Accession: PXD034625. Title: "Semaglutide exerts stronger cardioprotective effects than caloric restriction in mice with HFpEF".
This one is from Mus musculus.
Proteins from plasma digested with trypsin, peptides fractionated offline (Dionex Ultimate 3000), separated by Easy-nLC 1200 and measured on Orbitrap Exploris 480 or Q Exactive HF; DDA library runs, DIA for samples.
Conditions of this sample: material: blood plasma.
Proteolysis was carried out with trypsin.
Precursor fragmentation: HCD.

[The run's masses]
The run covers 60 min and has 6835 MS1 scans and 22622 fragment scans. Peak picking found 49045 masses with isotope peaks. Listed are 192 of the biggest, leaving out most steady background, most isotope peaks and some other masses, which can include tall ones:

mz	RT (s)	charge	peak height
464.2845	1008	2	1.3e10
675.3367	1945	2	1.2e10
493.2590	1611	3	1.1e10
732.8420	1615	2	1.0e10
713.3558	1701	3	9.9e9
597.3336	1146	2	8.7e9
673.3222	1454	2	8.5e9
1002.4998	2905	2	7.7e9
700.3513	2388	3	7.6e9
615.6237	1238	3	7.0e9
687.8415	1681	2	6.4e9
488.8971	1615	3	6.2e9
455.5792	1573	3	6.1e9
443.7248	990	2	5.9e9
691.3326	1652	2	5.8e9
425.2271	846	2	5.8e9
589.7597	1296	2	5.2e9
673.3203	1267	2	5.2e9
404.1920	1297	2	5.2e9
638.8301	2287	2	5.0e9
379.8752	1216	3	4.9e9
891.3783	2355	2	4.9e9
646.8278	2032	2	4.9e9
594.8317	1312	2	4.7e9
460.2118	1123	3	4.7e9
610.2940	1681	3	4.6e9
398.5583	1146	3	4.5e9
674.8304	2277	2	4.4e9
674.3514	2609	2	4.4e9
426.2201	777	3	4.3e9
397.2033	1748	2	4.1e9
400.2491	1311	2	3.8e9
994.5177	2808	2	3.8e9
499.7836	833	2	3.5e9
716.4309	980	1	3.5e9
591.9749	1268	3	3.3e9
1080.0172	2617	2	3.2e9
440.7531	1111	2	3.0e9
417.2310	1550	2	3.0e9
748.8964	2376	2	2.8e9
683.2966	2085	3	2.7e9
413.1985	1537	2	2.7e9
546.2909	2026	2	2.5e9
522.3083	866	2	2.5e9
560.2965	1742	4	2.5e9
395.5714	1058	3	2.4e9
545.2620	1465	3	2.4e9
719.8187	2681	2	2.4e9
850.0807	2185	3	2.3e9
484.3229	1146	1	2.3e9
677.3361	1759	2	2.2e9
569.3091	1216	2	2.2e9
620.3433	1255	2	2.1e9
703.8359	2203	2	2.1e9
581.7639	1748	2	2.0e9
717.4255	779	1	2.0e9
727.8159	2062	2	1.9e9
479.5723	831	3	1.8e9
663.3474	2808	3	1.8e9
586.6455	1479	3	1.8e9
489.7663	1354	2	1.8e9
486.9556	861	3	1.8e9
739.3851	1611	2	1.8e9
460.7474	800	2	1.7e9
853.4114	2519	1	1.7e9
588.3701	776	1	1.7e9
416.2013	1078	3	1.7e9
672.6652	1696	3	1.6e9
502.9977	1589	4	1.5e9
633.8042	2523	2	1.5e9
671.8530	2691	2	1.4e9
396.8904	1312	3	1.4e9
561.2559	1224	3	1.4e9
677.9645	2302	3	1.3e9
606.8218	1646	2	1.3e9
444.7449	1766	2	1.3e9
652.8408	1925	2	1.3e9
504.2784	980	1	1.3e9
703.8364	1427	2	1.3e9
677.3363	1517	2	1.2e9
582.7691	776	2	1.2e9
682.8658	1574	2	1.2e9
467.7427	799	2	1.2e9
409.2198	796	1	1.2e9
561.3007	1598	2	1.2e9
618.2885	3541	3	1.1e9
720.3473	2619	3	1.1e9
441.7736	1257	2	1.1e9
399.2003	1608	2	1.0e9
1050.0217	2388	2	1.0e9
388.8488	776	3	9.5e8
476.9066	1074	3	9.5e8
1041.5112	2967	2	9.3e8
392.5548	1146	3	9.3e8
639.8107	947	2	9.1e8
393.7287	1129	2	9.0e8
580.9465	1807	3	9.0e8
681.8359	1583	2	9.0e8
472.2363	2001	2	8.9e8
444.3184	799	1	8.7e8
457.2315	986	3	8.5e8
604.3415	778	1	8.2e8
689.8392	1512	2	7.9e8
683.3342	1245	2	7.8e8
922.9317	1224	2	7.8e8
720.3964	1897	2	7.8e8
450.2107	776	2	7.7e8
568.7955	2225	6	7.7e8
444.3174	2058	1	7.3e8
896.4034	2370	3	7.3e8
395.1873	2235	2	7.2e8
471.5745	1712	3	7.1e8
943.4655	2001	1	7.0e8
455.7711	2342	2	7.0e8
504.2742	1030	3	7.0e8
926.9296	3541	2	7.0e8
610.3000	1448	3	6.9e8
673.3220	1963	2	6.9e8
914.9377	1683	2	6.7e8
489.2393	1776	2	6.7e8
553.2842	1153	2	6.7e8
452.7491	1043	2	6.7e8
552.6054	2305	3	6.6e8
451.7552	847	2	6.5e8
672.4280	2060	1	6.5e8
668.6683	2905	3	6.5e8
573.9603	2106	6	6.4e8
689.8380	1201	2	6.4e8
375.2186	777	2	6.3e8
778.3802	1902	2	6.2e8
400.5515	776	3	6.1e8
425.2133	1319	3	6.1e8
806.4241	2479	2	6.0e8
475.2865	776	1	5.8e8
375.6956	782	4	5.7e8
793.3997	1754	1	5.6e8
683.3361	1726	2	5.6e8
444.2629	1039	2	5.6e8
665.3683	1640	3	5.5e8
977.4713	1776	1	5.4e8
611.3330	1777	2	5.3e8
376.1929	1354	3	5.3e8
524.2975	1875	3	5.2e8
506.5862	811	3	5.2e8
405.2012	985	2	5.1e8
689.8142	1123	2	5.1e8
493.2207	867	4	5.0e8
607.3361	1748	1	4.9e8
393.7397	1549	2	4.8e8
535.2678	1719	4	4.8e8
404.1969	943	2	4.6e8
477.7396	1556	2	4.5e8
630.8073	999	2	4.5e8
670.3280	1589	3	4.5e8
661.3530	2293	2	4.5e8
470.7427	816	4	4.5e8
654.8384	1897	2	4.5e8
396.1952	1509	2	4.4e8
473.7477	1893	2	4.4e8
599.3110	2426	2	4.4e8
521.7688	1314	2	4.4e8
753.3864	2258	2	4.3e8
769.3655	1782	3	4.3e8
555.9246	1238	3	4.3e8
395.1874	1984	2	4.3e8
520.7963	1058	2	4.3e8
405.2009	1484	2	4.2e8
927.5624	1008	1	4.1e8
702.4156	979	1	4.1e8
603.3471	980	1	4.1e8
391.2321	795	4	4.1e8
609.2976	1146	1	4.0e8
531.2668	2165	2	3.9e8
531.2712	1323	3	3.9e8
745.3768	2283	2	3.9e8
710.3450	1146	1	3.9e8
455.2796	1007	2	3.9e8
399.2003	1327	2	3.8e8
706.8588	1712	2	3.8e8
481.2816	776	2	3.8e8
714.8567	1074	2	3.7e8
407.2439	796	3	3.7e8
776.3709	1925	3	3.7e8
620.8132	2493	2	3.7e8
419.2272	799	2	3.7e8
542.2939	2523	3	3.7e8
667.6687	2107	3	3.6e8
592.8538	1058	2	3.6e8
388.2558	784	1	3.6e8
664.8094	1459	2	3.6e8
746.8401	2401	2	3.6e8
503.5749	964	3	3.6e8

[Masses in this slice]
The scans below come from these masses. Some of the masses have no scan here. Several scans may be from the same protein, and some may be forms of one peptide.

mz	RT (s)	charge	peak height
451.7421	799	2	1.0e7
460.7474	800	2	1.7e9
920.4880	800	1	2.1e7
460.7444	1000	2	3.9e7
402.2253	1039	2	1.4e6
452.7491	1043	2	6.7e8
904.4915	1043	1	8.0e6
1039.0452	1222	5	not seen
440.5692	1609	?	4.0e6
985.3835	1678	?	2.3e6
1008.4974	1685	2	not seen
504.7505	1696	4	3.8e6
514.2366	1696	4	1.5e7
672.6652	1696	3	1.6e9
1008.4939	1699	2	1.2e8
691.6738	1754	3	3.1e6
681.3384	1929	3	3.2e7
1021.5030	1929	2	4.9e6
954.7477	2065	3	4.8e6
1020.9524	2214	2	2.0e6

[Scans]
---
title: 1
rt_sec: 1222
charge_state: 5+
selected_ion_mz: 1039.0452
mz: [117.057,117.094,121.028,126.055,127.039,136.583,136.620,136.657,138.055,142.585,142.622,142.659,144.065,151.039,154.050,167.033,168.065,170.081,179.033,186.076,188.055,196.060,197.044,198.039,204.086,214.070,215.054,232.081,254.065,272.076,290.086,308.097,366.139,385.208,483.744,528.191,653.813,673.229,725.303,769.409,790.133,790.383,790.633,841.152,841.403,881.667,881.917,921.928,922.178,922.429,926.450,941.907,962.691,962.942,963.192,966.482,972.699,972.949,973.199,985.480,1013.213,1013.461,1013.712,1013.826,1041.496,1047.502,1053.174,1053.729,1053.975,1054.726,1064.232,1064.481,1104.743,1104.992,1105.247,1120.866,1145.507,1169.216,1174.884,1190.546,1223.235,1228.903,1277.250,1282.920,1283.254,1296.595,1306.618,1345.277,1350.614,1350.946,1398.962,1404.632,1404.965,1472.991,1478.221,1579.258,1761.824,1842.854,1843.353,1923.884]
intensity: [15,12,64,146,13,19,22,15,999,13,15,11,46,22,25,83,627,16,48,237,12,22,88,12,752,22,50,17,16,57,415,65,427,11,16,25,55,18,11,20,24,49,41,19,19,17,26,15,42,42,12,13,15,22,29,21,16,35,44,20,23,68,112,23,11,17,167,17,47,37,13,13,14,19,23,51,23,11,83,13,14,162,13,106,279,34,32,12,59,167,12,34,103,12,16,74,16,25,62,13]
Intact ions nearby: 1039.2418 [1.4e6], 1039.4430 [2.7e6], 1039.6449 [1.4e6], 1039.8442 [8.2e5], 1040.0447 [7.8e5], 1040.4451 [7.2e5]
Possible sequences: no confident match

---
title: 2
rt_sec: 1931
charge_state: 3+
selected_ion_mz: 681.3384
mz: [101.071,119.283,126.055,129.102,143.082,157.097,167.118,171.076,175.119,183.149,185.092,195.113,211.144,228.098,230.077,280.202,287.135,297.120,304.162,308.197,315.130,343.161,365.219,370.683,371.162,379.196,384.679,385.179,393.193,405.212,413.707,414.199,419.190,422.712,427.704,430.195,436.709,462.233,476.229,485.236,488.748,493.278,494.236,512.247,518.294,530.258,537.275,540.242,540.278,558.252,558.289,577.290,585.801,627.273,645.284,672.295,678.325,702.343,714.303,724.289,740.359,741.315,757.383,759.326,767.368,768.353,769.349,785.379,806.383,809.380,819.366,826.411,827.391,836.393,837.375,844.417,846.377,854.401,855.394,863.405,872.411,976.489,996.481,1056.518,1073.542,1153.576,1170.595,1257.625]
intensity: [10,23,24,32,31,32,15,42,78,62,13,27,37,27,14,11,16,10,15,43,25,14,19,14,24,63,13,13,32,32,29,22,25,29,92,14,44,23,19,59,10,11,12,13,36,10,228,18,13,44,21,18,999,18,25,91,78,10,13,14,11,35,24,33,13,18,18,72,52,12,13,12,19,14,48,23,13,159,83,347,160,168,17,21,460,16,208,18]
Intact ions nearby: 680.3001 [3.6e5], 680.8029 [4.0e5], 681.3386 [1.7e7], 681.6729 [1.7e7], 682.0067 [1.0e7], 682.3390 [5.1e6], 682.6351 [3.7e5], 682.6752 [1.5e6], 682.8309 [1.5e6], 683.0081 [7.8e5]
Possible sequences:
* (+26)-SGGSKDNLSPPLGQC(cam)LTER	high
Protein: Prothrombin (F2, P19221)
Explained peaks: y1 = 175.119; y2 = 304.162; y3 = 405.212; y4 = 518.294; y5 = 678.325; y6 = 806.383; y7 = 863.405; y8 = 976.489; y8(2+) = 488.748; y9 = 1073.542; y9(2+) = 537.275; y10 = 1170.595; y10(2+) = 585.801; y11 = 1257.625; b2 = 171.076; b3 = 228.098; b4 = 315.130; b6 = 558.252; b7 = 672.295; b8 = 785.379; b8(2+) = 393.193; b9 = 872.411; b9(2+) = 436.709; b10(2+) = 485.236; y2-17 = 287.135; y7-17 = 846.377; y9-17 = 1056.518; y10-17 = 1153.576; y10-17(2+) = 577.290; b4-18 = 297.120; b6-18 = 540.242; b8-18 = 767.368; b8-17 = 768.353; b8-17(2+) = 384.679; b9-18 = 854.401; b9-18(2+) = 427.704; b10-18(2+) = 476.229; a2 = 143.082; a6 = 530.258; a8 = 757.383; a9 = 844.417; internal SP-28 = 157.097; internal PP-28 = 167.118; internal PL-28 = 183.149; internal SP = 185.092; internal PP = 195.113; internal PL = 211.144; internal DN = 230.077; internal PPL = 308.197; internal DNL = 343.161; internal PPLG = 365.219; internal DNLS = 430.195; internal PPLGQ = 493.278; immonium Q = 101.071; b8-17(2+) 13C = 385.179

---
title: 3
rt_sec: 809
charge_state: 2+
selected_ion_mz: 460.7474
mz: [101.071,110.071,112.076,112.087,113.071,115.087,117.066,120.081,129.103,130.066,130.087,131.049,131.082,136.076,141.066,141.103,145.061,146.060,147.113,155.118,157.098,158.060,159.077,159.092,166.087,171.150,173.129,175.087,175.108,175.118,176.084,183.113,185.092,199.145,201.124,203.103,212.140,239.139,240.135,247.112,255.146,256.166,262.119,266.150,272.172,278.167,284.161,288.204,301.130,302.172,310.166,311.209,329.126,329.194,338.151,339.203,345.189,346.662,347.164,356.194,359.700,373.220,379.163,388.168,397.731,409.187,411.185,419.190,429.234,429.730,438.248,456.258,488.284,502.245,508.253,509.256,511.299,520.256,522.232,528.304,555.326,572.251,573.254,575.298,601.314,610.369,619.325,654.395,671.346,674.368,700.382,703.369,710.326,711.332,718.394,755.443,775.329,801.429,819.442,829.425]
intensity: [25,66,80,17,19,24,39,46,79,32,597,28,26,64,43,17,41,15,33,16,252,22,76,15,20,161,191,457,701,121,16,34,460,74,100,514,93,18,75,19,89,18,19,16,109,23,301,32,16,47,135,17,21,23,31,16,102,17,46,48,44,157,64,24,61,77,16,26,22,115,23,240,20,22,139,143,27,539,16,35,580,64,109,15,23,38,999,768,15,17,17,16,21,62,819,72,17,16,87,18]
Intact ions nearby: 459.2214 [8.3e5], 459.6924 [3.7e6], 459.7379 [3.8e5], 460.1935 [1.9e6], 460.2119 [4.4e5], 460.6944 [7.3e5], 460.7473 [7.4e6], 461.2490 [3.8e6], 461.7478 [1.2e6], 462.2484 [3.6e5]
Possible sequences:
* TTVVM(ox)TPR	very high
Protein: Prothrombin (F2, P19221)
Explained peaks: y1 = 175.118; y2 = 272.172; y3 = 373.220; y4 = 520.256; y5 = 619.325; y5(2+) = 310.166; y6 = 718.394; y6(2+) = 359.700; y7 = 819.442; b2 = 203.103; b3 = 302.172; y2-17 = 255.146; y3-17 = 356.194; y4-64 = 456.258; y4-18 = 502.245; y5-64 = 555.326; y5-18 = 601.314; y5-64(2+) = 278.167; y6-64 = 654.395; y6-18 = 700.382; y7-64 = 755.443; y7-18 = 801.429; b2-18 = 185.092; b3-18 = 284.161; a2 = 175.108; internal VV-28 = 171.150; internal TV-28 = 173.129; internal TV-18 = 183.113; internal VV = 199.145; internal TV = 201.124; internal VM(ox) = 247.112; immonium R-17 = 112.087

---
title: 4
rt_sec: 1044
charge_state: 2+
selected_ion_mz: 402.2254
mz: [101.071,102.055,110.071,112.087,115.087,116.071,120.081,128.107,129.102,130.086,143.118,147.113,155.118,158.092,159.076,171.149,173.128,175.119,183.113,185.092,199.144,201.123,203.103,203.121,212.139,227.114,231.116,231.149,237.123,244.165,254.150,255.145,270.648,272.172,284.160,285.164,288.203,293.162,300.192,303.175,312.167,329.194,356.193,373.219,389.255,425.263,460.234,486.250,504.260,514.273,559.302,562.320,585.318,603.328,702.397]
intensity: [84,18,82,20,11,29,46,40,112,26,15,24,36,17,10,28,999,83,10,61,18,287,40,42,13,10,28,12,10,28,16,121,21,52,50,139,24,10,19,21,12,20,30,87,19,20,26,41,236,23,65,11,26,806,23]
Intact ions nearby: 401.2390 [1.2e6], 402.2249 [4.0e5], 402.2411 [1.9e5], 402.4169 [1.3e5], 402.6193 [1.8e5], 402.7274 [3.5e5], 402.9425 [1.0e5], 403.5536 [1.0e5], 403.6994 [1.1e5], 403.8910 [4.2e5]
Compared with scan 3, the neutral mass is about 117.04 Da lighter. Recurring here: that scan's y1, y2 and y3. Moved by the same mass: scan 3's y7 to 702.397 (y6 here).
Possible sequences:
* TVVMTPR	very high
Protein: Prothrombin (F2, P19221)
Explained peaks: y1 = 175.119; y2 = 272.172; y3 = 373.219; y4 = 504.260; y5 = 603.328; y6 = 702.397; b2 = 201.123; b3 = 300.192; y1-17 = 158.092; y2-17 = 255.145; y3-17 = 356.193; y4-18 = 486.250; y5-18 = 585.318; y5-18(2+) = 293.162; b2-18 = 183.113; b5-18 = 514.273; a2 = 173.128; internal VV-28 = 171.149; internal VV = 199.144; internal VM-28 = 203.121; internal VM = 231.116; immonium R-17 = 112.087

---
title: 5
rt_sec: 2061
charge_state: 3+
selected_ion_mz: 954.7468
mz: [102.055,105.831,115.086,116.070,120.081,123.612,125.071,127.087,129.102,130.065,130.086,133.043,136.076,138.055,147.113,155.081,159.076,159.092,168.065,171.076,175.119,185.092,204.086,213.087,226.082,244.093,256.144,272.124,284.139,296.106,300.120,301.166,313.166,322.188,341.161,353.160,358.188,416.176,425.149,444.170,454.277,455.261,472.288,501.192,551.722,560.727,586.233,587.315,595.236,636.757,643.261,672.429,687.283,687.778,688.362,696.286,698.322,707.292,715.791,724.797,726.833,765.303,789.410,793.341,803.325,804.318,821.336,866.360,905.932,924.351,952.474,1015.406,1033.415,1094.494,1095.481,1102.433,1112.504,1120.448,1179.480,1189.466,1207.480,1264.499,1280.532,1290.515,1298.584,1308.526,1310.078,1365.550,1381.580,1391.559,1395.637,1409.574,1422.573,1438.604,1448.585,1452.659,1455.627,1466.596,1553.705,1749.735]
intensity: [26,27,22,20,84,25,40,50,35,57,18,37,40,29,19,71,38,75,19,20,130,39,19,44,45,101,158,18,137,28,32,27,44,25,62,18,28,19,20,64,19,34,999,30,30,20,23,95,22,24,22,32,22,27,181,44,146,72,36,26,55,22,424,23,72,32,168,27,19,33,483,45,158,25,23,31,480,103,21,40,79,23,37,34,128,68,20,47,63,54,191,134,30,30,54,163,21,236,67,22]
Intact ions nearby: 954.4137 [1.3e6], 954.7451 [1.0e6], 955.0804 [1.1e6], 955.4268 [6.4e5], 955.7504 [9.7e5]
Possible sequences:
* ENFC(cam)RNPDSSTTGPWC(cam)YTTDPTVR as its M+1 isotope	very high
Protein: Prothrombin (F2, P19221)
Explained peaks: y1 = 175.119; y4 = 472.288; y5 = 587.315; y6 = 688.362; y7 = 789.410; y8 = 952.474; y9 = 1112.504; y10 = 1298.584; y11 = 1395.637; y11(2+) = 698.322; y12 = 1452.659; y12(2+) = 726.833; y13 = 1553.705; b2 = 244.093; b5 = 707.292; b6 = 821.336; b8 = 1033.415; b9 = 1120.448; b9(2+) = 560.727; b10 = 1207.480; b11 = 1308.526; b12 = 1409.574; b13 = 1466.596; b15 = 1749.735; y4-18 = 454.277; y4-17 = 455.261; y9-18 = 1094.494; y9-17 = 1095.481; b2-18 = 226.082; b6-18 = 803.325; b8-18 = 1015.406; b9-18 = 1102.433; b9-18(2+) = 551.722; b10-18 = 1189.466; b10-18(2+) = 595.236; b11-18 = 1290.515; b12-18 = 1391.559; b12-18(2+) = 696.286; b13-18 = 1448.585; b13-18(2+) = 724.797; b15-18(2+) = 866.360; a1 = 102.055; a6 = 793.341; a10 = 1179.480; a11 = 1280.532; a12 = 1381.580; a13 = 1438.604; internal GP-28 = 127.087; internal GP = 155.081; internal TG = 159.076; internal PD-28 = 185.092; internal PD = 213.087; internal PW-28 = 256.144; internal PW = 284.139; internal PDS = 300.120; internal GPW = 341.161; internal C(cam)YT = 425.149; internal PWC(cam) = 444.170; internal GPWC(cam) = 501.192; immonium F = 120.081; immonium C(cam) = 133.043; immonium Y = 136.076; immonium W = 159.092

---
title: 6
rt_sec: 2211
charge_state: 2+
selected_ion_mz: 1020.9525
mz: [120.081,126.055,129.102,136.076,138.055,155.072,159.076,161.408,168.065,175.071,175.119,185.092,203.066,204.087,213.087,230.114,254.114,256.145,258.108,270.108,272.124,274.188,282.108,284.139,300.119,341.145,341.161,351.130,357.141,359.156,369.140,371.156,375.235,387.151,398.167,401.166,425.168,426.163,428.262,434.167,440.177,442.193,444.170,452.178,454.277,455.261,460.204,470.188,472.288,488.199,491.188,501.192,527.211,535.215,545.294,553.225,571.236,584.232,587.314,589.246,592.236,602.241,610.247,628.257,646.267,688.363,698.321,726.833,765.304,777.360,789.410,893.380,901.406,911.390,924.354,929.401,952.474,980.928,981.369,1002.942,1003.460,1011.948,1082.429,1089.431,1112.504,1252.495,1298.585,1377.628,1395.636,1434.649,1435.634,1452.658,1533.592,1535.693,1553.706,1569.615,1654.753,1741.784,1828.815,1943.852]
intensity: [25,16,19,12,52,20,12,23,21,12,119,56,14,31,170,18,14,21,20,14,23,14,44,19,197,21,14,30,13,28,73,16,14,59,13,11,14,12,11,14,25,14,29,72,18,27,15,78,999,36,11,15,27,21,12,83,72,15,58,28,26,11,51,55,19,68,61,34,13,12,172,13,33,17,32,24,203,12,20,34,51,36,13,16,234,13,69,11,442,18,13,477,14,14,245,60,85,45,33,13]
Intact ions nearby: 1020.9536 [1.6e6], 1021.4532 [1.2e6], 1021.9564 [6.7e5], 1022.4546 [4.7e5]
Possible sequences:
* PDSSTTGPWC(cam)YTTDPTVR	very high
Protein: Prothrombin (F2, P19221)
Explained peaks: y1 = 175.119; y2 = 274.188; y3 = 375.235; y4 = 472.288; y5 = 587.314; y6 = 688.363; y7 = 789.410; y8 = 952.474; y9 = 1112.504; y10 = 1298.585; y11 = 1395.636; y11(2+) = 698.321; y12 = 1452.658; y12(2+) = 726.833; y13 = 1553.706; y13(2+) = 777.360; y14 = 1654.753; y15 = 1741.784; y16 = 1828.815; y17 = 1943.852; b2 = 213.087; b3 = 300.119; b4 = 387.151; b5 = 488.199; b6 = 589.246; b7 = 646.267; b9 = 929.401; b10 = 1089.431; b11 = 1252.495; b14 = 1569.615; y4-18 = 454.277; y4-17 = 455.261; y11-18 = 1377.628; y12-18 = 1434.649; y12-17 = 1435.634; y13-18 = 1535.693; b3-18 = 282.108; b4-18 = 369.140; b5-18 = 470.188; b6-18 = 571.236; b7-18 = 628.257; b9-18 = 911.390; a2 = 185.092; a3 = 272.124; a4 = 359.156; a5 = 460.204; a9 = 901.406; p-18(2+) = 1011.948; internal TG = 159.076; internal SS = 175.071; internal DS = 203.066; internal PW-28 = 256.145; internal PW = 284.139; internal GPW = 341.161; internal PWC(cam) = 444.170; internal GPWC(cam) = 501.192; immonium Y = 136.076

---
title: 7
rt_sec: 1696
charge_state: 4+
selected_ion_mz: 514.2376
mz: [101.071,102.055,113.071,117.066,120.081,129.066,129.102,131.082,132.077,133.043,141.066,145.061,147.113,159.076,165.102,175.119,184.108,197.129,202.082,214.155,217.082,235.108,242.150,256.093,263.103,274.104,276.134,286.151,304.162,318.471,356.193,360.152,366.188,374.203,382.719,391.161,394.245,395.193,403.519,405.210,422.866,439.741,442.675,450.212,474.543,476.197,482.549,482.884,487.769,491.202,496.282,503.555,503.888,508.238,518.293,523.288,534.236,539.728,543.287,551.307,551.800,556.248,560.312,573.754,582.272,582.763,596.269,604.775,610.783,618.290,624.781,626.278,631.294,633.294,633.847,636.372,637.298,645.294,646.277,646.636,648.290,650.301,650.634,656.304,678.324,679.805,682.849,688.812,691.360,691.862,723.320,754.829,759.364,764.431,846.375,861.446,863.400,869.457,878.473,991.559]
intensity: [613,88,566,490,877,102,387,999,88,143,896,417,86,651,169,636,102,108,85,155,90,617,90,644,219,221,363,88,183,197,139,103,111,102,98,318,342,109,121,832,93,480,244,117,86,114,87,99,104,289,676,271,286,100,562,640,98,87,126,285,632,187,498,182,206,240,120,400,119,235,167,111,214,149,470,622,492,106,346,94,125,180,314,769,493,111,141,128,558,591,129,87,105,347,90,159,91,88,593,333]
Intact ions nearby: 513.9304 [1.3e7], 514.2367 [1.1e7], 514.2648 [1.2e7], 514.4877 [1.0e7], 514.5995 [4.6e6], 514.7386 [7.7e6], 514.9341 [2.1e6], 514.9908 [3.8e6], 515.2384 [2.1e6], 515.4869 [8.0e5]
Possible sequences: unassigned

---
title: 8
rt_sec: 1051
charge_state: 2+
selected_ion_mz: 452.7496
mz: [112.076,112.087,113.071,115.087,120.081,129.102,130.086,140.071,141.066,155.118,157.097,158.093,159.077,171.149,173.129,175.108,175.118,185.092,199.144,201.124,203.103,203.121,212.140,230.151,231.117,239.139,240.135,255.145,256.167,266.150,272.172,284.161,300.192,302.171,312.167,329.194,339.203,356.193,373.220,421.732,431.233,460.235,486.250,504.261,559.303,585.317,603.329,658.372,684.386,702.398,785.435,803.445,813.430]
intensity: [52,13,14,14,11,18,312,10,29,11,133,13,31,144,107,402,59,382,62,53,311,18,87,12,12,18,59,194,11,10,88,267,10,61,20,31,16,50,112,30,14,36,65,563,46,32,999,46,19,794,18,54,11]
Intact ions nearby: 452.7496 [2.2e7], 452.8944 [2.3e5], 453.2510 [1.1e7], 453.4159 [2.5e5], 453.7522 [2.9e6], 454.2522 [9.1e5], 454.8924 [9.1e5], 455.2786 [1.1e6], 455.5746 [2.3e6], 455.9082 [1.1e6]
Relative to scan 3, this peptide measures about 16.00 Da lighter. Shared peaks include that scan's b2, b3, y1, y2 and y3. Shifted by that mass: that scan's y4 to 504.261, y5 to 603.329, y6 to 702.398, y7 to 803.445.
Possible sequences:
* TTVVMTPR	very high
Protein: Prothrombin (F2, P19221)
Explained peaks: y1 = 175.118; y2 = 272.172; y3 = 373.220; y4 = 504.261; y5 = 603.329; y6 = 702.398; y7 = 803.445; b2 = 203.103; b3 = 302.171; y1-17 = 158.093; y2-17 = 255.145; y3-17 = 356.193; y4-18 = 486.250; y5-18 = 585.317; y6-18 = 684.386; y7-18 = 785.435; b2-18 = 185.092; b3-18 = 284.161; a2 = 175.108; internal VV-28 = 171.149; internal TV-28 = 173.129; internal VV = 199.144; internal TV = 201.124; internal VM-28 = 203.121; internal VM = 231.117; internal TVV = 300.192; internal TVVM = 431.233; immonium R-17 = 112.087

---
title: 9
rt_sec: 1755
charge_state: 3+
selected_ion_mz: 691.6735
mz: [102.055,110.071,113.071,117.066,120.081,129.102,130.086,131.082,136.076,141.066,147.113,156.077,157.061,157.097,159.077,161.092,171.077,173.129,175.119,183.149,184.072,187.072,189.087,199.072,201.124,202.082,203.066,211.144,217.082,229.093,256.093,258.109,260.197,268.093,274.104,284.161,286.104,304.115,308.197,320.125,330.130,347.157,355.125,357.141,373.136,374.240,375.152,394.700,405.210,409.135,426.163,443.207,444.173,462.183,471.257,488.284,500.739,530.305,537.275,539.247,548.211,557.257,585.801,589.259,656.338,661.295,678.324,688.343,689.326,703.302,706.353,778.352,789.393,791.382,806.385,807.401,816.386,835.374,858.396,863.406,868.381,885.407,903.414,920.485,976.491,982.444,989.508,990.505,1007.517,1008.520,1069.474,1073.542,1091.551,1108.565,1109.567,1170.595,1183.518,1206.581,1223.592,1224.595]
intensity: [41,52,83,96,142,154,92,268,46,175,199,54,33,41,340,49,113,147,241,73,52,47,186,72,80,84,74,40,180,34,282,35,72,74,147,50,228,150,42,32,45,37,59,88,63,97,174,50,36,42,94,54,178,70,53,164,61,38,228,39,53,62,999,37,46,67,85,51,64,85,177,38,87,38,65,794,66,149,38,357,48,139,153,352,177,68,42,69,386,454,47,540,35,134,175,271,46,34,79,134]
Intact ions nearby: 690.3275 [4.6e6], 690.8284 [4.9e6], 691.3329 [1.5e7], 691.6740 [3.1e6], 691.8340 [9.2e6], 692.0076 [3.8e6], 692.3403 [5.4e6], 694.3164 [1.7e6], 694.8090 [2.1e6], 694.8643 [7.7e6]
Possible sequences:
* (cam)-SGGSKDNLSPPLGQC(cam)LTER	low
* SGGSK(cam)DNLSPPLGQC(cam)LTER	very low
Protein: Prothrombin (F2, P19221), if the peptide is right
Explained peaks (best match): y1 = 175.119; y3 = 405.210; y5 = 678.324; y6 = 806.385; y7 = 863.406; y8 = 976.491; y9 = 1073.542; y9(2+) = 537.275; y10 = 1170.595; y10(2+) = 585.801; b2 = 202.082; b6 = 589.259; b7 = 703.302; b8 = 816.386; b9 = 903.414; b10(2+) = 500.739; y5-17 = 661.295; y14-18(2+) = 791.382; b2-18 = 184.072; b9-18 = 885.407; b9-18(2+) = 443.207; a1 = 117.066; internal PPL = 308.197; internal KDNL = 471.257; immonium E = 102.055

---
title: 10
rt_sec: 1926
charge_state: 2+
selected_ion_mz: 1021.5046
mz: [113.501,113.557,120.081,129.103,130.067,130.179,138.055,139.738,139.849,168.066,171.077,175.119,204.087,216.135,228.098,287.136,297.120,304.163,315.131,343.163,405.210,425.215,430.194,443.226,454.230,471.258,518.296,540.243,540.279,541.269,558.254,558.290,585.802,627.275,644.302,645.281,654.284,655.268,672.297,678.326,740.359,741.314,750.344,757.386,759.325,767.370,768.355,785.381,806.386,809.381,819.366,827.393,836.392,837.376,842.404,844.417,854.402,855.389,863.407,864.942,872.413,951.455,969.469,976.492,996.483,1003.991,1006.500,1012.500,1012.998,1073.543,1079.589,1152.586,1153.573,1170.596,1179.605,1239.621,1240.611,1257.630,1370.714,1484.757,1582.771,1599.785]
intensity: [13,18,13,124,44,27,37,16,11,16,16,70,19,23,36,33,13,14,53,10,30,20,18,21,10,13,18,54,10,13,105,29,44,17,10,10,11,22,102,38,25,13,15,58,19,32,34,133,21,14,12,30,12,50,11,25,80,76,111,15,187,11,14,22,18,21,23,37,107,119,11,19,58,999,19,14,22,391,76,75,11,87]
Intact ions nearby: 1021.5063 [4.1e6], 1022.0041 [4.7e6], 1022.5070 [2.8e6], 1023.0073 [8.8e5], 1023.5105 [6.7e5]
The same neutral mass as scan 2, at another charge and at about the same time. Shared peaks include that scan's y5, y6, y7, y8, y9, y10, y10(2+) and y11.
Possible sequences:
* (+26)-SGGSKDNLSPPLGQC(cam)LTER	high
Protein: Prothrombin (F2, P19221)
Explained peaks: y1 = 175.119; y2 = 304.163; y3 = 405.210; y4 = 518.296; y5 = 678.326; y6 = 806.386; y7 = 863.407; y8 = 976.492; y9 = 1073.543; y10 = 1170.596; y10(2+) = 585.802; y11 = 1257.630; y12 = 1370.714; y13 = 1484.757; y14 = 1599.785; b2 = 171.077; b3 = 228.098; b4 = 315.131; b5 = 443.226; b6 = 558.254; b7 = 672.297; b8 = 785.381; b9 = 872.413; b10 = 969.469; b12 = 1179.605; y2-17 = 287.136; y10-18 = 1152.586; y10-17 = 1153.573; y11-18 = 1239.621; y11-17 = 1240.611; y14-17 = 1582.771; b4-18 = 297.120; b5-18 = 425.215; b6-18 = 540.243; b7-18 = 654.284; b7-17 = 655.268; b8-18 = 767.370; b8-17 = 768.355; b9-18 = 854.402; b9-17 = 855.389; b10-18 = 951.455; a7 = 644.302; a8 = 757.386; a9 = 844.417; p-18(2+) = 1012.500; p-17(2+) = 1012.998; internal SK = 216.135; internal DNL = 343.163; internal DNLS = 430.194; internal KDNL = 471.258

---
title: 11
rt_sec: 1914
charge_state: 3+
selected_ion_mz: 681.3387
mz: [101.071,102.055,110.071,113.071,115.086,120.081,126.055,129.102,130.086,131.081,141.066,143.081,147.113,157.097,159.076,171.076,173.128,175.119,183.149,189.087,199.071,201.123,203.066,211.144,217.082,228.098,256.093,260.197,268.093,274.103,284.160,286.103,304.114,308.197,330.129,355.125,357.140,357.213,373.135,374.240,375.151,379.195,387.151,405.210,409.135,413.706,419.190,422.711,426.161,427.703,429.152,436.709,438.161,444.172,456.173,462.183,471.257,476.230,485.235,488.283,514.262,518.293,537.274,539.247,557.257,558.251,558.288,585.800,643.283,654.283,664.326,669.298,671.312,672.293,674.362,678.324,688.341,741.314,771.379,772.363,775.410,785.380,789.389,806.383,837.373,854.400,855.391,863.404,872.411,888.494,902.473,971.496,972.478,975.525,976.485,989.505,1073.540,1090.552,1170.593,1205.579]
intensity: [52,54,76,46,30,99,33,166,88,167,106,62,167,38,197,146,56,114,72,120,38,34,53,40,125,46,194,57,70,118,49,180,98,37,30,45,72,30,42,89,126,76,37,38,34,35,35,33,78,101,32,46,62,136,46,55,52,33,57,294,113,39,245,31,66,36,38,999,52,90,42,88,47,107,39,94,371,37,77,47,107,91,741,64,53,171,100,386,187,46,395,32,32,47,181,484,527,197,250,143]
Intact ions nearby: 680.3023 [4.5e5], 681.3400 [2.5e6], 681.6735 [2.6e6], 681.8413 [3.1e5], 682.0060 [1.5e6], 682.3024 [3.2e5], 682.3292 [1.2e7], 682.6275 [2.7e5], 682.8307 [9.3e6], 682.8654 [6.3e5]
The same neutral mass as scan 10, in a different charge state and at about the same time. Shared peaks include that scan's y4, y5, y6, y7, y8, y9, y10 and y10(2+).
Possible sequences:
* (+26)-SGGSKDNLSPPLGQC(cam)LTER	high
Protein: Prothrombin (F2, P19221)
Explained peaks: y1 = 175.119; y3 = 405.210; y4 = 518.293; y5 = 678.324; y6 = 806.383; y7 = 863.404; y8 = 976.485; y9 = 1073.540; y9(2+) = 537.274; y10 = 1170.593; y10(2+) = 585.800; b2 = 171.076; b3 = 228.098; b6 = 558.251; b7 = 672.293; b8 = 785.380; b9 = 872.411; b9(2+) = 436.709; b10(2+) = 485.235; b7-18 = 654.283; b9-18 = 854.400; b9-17 = 855.391; b9-18(2+) = 427.703; b10-18(2+) = 476.230; a2 = 143.081; internal PPL = 308.197; internal KDNL = 471.257; immonium Q = 101.071; immonium E = 102.055

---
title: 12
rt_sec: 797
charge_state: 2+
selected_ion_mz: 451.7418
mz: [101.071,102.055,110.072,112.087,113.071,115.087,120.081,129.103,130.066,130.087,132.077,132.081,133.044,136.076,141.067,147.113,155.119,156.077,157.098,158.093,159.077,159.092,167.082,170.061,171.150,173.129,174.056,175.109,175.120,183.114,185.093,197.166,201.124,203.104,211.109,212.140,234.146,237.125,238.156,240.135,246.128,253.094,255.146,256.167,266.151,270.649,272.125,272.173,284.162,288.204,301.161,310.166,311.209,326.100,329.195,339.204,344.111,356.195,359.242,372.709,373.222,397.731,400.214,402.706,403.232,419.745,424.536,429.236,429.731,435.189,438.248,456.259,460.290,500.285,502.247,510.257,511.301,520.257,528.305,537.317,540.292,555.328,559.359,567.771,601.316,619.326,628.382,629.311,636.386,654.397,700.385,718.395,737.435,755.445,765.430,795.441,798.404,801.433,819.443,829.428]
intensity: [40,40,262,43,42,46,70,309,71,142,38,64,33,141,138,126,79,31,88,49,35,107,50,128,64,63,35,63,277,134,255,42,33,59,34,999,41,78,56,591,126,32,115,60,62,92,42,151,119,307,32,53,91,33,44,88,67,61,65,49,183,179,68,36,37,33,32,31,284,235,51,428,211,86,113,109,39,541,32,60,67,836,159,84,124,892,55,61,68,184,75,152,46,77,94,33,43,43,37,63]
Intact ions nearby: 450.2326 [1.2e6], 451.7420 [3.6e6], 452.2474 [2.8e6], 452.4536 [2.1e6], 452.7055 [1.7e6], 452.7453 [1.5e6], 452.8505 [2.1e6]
Compared with scan 3, the neutral mass is about 18.01 Da lighter. The peaks in common include scan 3's y1, y2, y3, y4, y5, y5(2+) and y6. Moved by the same mass: scan 3's b2 to 185.093, b3 to 284.162, y7 to 801.433.
Possible sequences:
* TT(-h2o)VVM(ox)TPR	low
* T(-h2o)TVVM(ox)TPR	very low
Protein: Prothrombin (F2, P19221)
Explained peaks (best match): y1 = 175.120; y2 = 272.173; y3 = 373.222; y4 = 520.257; y5 = 619.326; y5(2+) = 310.166; y6 = 718.395; y7 = 801.433; b2 = 185.093; b3 = 284.162; y1-17 = 158.093; y2-17 = 255.146; y3-17 = 356.195; y4-64 = 456.259; y4-18 = 502.247; y5-64 = 555.328; y5-18 = 601.316; y5-18(2+) = 301.161; y6-64 = 654.397; y6-18 = 700.385; y7-64 = 737.435; b2-18 = 167.082; b3-18 = 266.151; a2 = 157.098; a3 = 256.167; p-64(2+) = 419.745; immonium R-17 = 112.087

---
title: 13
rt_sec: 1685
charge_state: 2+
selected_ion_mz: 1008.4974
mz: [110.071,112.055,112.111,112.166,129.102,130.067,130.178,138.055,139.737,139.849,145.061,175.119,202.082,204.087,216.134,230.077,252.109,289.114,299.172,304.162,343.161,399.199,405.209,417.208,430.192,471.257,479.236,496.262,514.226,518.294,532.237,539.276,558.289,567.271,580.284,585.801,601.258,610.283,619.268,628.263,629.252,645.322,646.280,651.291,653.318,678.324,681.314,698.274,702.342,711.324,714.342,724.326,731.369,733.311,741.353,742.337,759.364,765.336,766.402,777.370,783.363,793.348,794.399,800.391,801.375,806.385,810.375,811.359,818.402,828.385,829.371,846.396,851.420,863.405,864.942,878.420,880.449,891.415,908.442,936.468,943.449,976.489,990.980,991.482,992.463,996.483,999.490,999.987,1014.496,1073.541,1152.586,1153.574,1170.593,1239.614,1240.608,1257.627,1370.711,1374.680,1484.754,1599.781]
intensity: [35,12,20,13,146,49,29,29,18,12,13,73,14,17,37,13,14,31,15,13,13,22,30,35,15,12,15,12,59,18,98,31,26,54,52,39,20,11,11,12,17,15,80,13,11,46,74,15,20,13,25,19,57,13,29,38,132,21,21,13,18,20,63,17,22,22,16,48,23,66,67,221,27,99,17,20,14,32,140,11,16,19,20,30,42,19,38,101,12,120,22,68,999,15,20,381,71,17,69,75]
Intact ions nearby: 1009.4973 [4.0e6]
Compared with scan 2, this peptide measures about 26.01 Da lighter. The peaks in common include scan 2's y5, y6, y7, y8, y9, y10, y10(2+) and y11. Moved by the same mass: that scan's b2 to 145.061, b3 to 202.082, b4 to 289.114, b6 to 532.237, b7 to 646.280.
Possible sequences:
* SGGSKDNLSPPLGQC(cam)LTER	very high
Protein: Prothrombin (F2, P19221)
Explained peaks: y1 = 175.119; y2 = 304.162; y3 = 405.209; y4 = 518.294; y5 = 678.324; y6 = 806.385; y7 = 863.405; y8 = 976.489; y9 = 1073.541; y10 = 1170.593; y10(2+) = 585.801; y11 = 1257.627; y12 = 1370.711; y13 = 1484.754; y14 = 1599.781; y14(2+) = 800.391; y17(2+) = 936.468; b2 = 145.061; b3 = 202.082; b4 = 289.114; b5 = 417.208; b6 = 532.237; b7 = 646.280; b8 = 759.364; b9 = 846.396; b10 = 943.449; y10-18 = 1152.586; y11-18 = 1239.614; y11-17 = 1240.608; b5-18 = 399.199; b6-18 = 514.226; b7-18 = 628.263; b7-17 = 629.252; b8-18 = 741.353; b8-17 = 742.337; b9-18 = 828.385; b9-17 = 829.371; a8 = 731.369; a9 = 818.402; p-18(2+) = 999.490; p-17(2+) = 999.987; internal SK = 216.134; internal DN = 230.077; internal LGQ = 299.172; internal DNL = 343.161; internal DNLS = 430.192; internal KDNL = 471.257

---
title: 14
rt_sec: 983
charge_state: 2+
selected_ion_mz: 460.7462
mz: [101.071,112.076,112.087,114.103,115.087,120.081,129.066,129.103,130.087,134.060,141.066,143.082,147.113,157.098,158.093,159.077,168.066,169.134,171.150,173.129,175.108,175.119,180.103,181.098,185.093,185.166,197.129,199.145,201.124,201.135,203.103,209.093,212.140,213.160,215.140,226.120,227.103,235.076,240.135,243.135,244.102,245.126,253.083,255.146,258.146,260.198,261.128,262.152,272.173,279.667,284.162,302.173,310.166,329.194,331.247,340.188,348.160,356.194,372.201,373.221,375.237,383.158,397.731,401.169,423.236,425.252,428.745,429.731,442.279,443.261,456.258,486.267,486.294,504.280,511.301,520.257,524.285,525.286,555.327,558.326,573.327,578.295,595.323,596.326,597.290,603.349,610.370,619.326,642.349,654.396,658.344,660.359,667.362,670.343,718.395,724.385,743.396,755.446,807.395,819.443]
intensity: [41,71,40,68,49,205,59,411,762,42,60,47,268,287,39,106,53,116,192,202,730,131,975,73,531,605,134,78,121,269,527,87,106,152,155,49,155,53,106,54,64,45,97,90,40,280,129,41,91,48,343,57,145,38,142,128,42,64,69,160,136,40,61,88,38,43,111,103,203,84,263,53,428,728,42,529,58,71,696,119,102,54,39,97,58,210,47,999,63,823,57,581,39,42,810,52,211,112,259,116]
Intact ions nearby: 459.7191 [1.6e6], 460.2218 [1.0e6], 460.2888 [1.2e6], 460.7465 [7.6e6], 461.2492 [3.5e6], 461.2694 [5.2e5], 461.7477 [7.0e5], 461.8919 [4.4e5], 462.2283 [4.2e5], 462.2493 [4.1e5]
Possible sequences: unidentified

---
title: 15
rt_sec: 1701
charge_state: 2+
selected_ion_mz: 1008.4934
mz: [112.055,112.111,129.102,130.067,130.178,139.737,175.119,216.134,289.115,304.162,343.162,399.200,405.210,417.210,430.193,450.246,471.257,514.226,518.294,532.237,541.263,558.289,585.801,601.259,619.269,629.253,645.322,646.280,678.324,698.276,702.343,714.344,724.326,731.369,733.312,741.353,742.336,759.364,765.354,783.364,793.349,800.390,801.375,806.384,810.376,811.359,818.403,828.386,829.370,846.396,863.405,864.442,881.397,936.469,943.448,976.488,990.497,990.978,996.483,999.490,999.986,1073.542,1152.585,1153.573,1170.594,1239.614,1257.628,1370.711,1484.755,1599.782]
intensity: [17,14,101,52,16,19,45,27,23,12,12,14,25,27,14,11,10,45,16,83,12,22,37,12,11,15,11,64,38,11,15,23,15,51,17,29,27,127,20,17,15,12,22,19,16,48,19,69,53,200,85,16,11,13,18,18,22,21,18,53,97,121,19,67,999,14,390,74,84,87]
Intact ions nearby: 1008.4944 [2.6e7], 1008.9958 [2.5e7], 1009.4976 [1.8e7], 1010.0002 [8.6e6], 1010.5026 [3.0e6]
Same precursor as scan 13 and at about the same time. Shared peaks include that scan's y10, y10(2+), y11, y12, y13, y14, y14(2+) and y17(2+).
Possible sequences:
* SGGSKDNLSPPLGQC(cam)LTER	very high
Protein: Prothrombin (F2, P19221)
Explained peaks: y1 = 175.119; y2 = 304.162; y3 = 405.210; y4 = 518.294; y5 = 678.324; y6 = 806.384; y7 = 863.405; y8 = 976.488; y9 = 1073.542; y10 = 1170.594; y10(2+) = 585.801; y11 = 1257.628; y12 = 1370.711; y13 = 1484.755; y14 = 1599.782; y14(2+) = 800.390; y15(2+) = 864.442; y17(2+) = 936.469; b4 = 289.115; b5 = 417.210; b6 = 532.237; b7 = 646.280; b8 = 759.364; b9 = 846.396; b10 = 943.448; y10-18 = 1152.585; y11-18 = 1239.614; b5-18 = 399.200; b6-18 = 514.226; b7-17 = 629.253; b8-18 = 741.353; b8-17 = 742.336; b9-18 = 828.386; b9-17 = 829.370; a8 = 731.369; a9 = 818.403; p-18(2+) = 999.490; p-17(2+) = 999.986; internal SK = 216.134; internal DNL = 343.162; internal DNLS = 430.193; internal KDNL = 471.257

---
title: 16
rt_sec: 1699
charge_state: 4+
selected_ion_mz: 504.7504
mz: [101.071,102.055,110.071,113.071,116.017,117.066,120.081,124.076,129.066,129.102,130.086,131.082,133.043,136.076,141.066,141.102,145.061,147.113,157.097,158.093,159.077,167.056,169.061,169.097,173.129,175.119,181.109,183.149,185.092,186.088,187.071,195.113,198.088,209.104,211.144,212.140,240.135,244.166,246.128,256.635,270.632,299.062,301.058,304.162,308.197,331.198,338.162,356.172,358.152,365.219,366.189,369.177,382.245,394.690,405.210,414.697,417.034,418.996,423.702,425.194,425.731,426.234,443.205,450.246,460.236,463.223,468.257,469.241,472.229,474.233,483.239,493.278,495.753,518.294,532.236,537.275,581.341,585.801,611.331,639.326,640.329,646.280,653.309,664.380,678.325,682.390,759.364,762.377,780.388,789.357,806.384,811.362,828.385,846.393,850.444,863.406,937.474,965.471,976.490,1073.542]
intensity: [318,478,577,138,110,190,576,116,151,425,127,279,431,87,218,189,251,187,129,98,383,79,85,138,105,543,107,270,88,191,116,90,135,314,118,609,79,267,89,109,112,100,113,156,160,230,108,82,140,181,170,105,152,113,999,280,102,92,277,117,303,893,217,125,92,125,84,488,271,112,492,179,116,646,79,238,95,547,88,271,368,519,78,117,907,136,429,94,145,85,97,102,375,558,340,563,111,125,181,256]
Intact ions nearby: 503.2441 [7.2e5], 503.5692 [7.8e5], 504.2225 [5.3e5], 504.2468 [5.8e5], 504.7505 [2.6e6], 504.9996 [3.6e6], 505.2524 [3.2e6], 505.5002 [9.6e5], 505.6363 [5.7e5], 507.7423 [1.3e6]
Same neutral mass as scan 15, in a different charge state and at about the same time. Recurring here: that scan's y3, y4, y5, y6, y7, y8, y9 and y10(2+).
Possible sequences:
* SGGSKDNLSPPLGQC(cam)LTER	very high
Protein: Prothrombin (F2, P19221)
Explained peaks: y1 = 175.119; y2 = 304.162; y3 = 405.210; y4 = 518.294; y5 = 678.325; y6 = 806.384; y7 = 863.406; y8 = 976.490; y9 = 1073.542; y9(2+) = 537.275; y10(2+) = 585.801; b2 = 145.061; b6 = 532.236; b7 = 646.280; b8 = 759.364; b9 = 846.393; b9(2+) = 423.702; b10(2+) = 472.229; y1-17 = 158.093; y6-17 = 789.357; y6-18(2+) = 394.690; b9-18 = 828.385; b9-18(2+) = 414.697; b10-18(2+) = 463.223; a2 = 117.066; internal PPL = 308.197; internal PPLG = 365.219; internal PPLGQ = 493.278; internal PPLGQC(cam) = 653.309; immonium Q = 101.071; immonium E = 102.055; immonium C(cam) = 133.043

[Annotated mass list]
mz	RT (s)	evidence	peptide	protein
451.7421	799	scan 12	TT(-h2o)VVM(ox)TPR (site uncertain)	F2
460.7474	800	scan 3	TTVVM(ox)TPR	F2
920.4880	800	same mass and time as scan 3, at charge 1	TTVVM(ox)TPR	F2
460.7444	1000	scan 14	unassigned	-
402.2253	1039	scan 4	TVVMTPR	F2
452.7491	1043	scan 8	TTVVMTPR	F2
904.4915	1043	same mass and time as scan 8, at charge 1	TTVVMTPR	F2
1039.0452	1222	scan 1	unassigned	-
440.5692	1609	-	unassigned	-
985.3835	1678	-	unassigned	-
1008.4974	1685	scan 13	SGGSKDNLSPPLGQC(cam)LTER	F2
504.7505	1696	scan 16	SGGSKDNLSPPLGQC(cam)LTER	F2
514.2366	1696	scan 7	unassigned	-
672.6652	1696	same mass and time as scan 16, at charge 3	SGGSKDNLSPPLGQC(cam)LTER	F2
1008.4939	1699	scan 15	SGGSKDNLSPPLGQC(cam)LTER	F2
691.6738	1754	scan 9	(cam)-SGGSKDNLSPPLGQC(cam)LTER (only a guess)	F2, if the peptide is right
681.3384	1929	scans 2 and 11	(+26)-SGGSKDNLSPPLGQC(cam)LTER	F2
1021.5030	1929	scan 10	(+26)-SGGSKDNLSPPLGQC(cam)LTER	F2
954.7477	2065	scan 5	ENFC(cam)RNPDSSTTGPWC(cam)YTTDPTVR as its M+1 isotope	F2
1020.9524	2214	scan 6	PDSSTTGPWC(cam)YTTDPTVR	F2

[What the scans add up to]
- Scans 2, 3, 4, 5, 6, 8, 10, 11, 12, 13, 15 and 16: 5 peptides of Prothrombin (F2, P19221). These scans cover residues 155-178 and 193-219 of its 618 residues. Scan 9 may belong here too.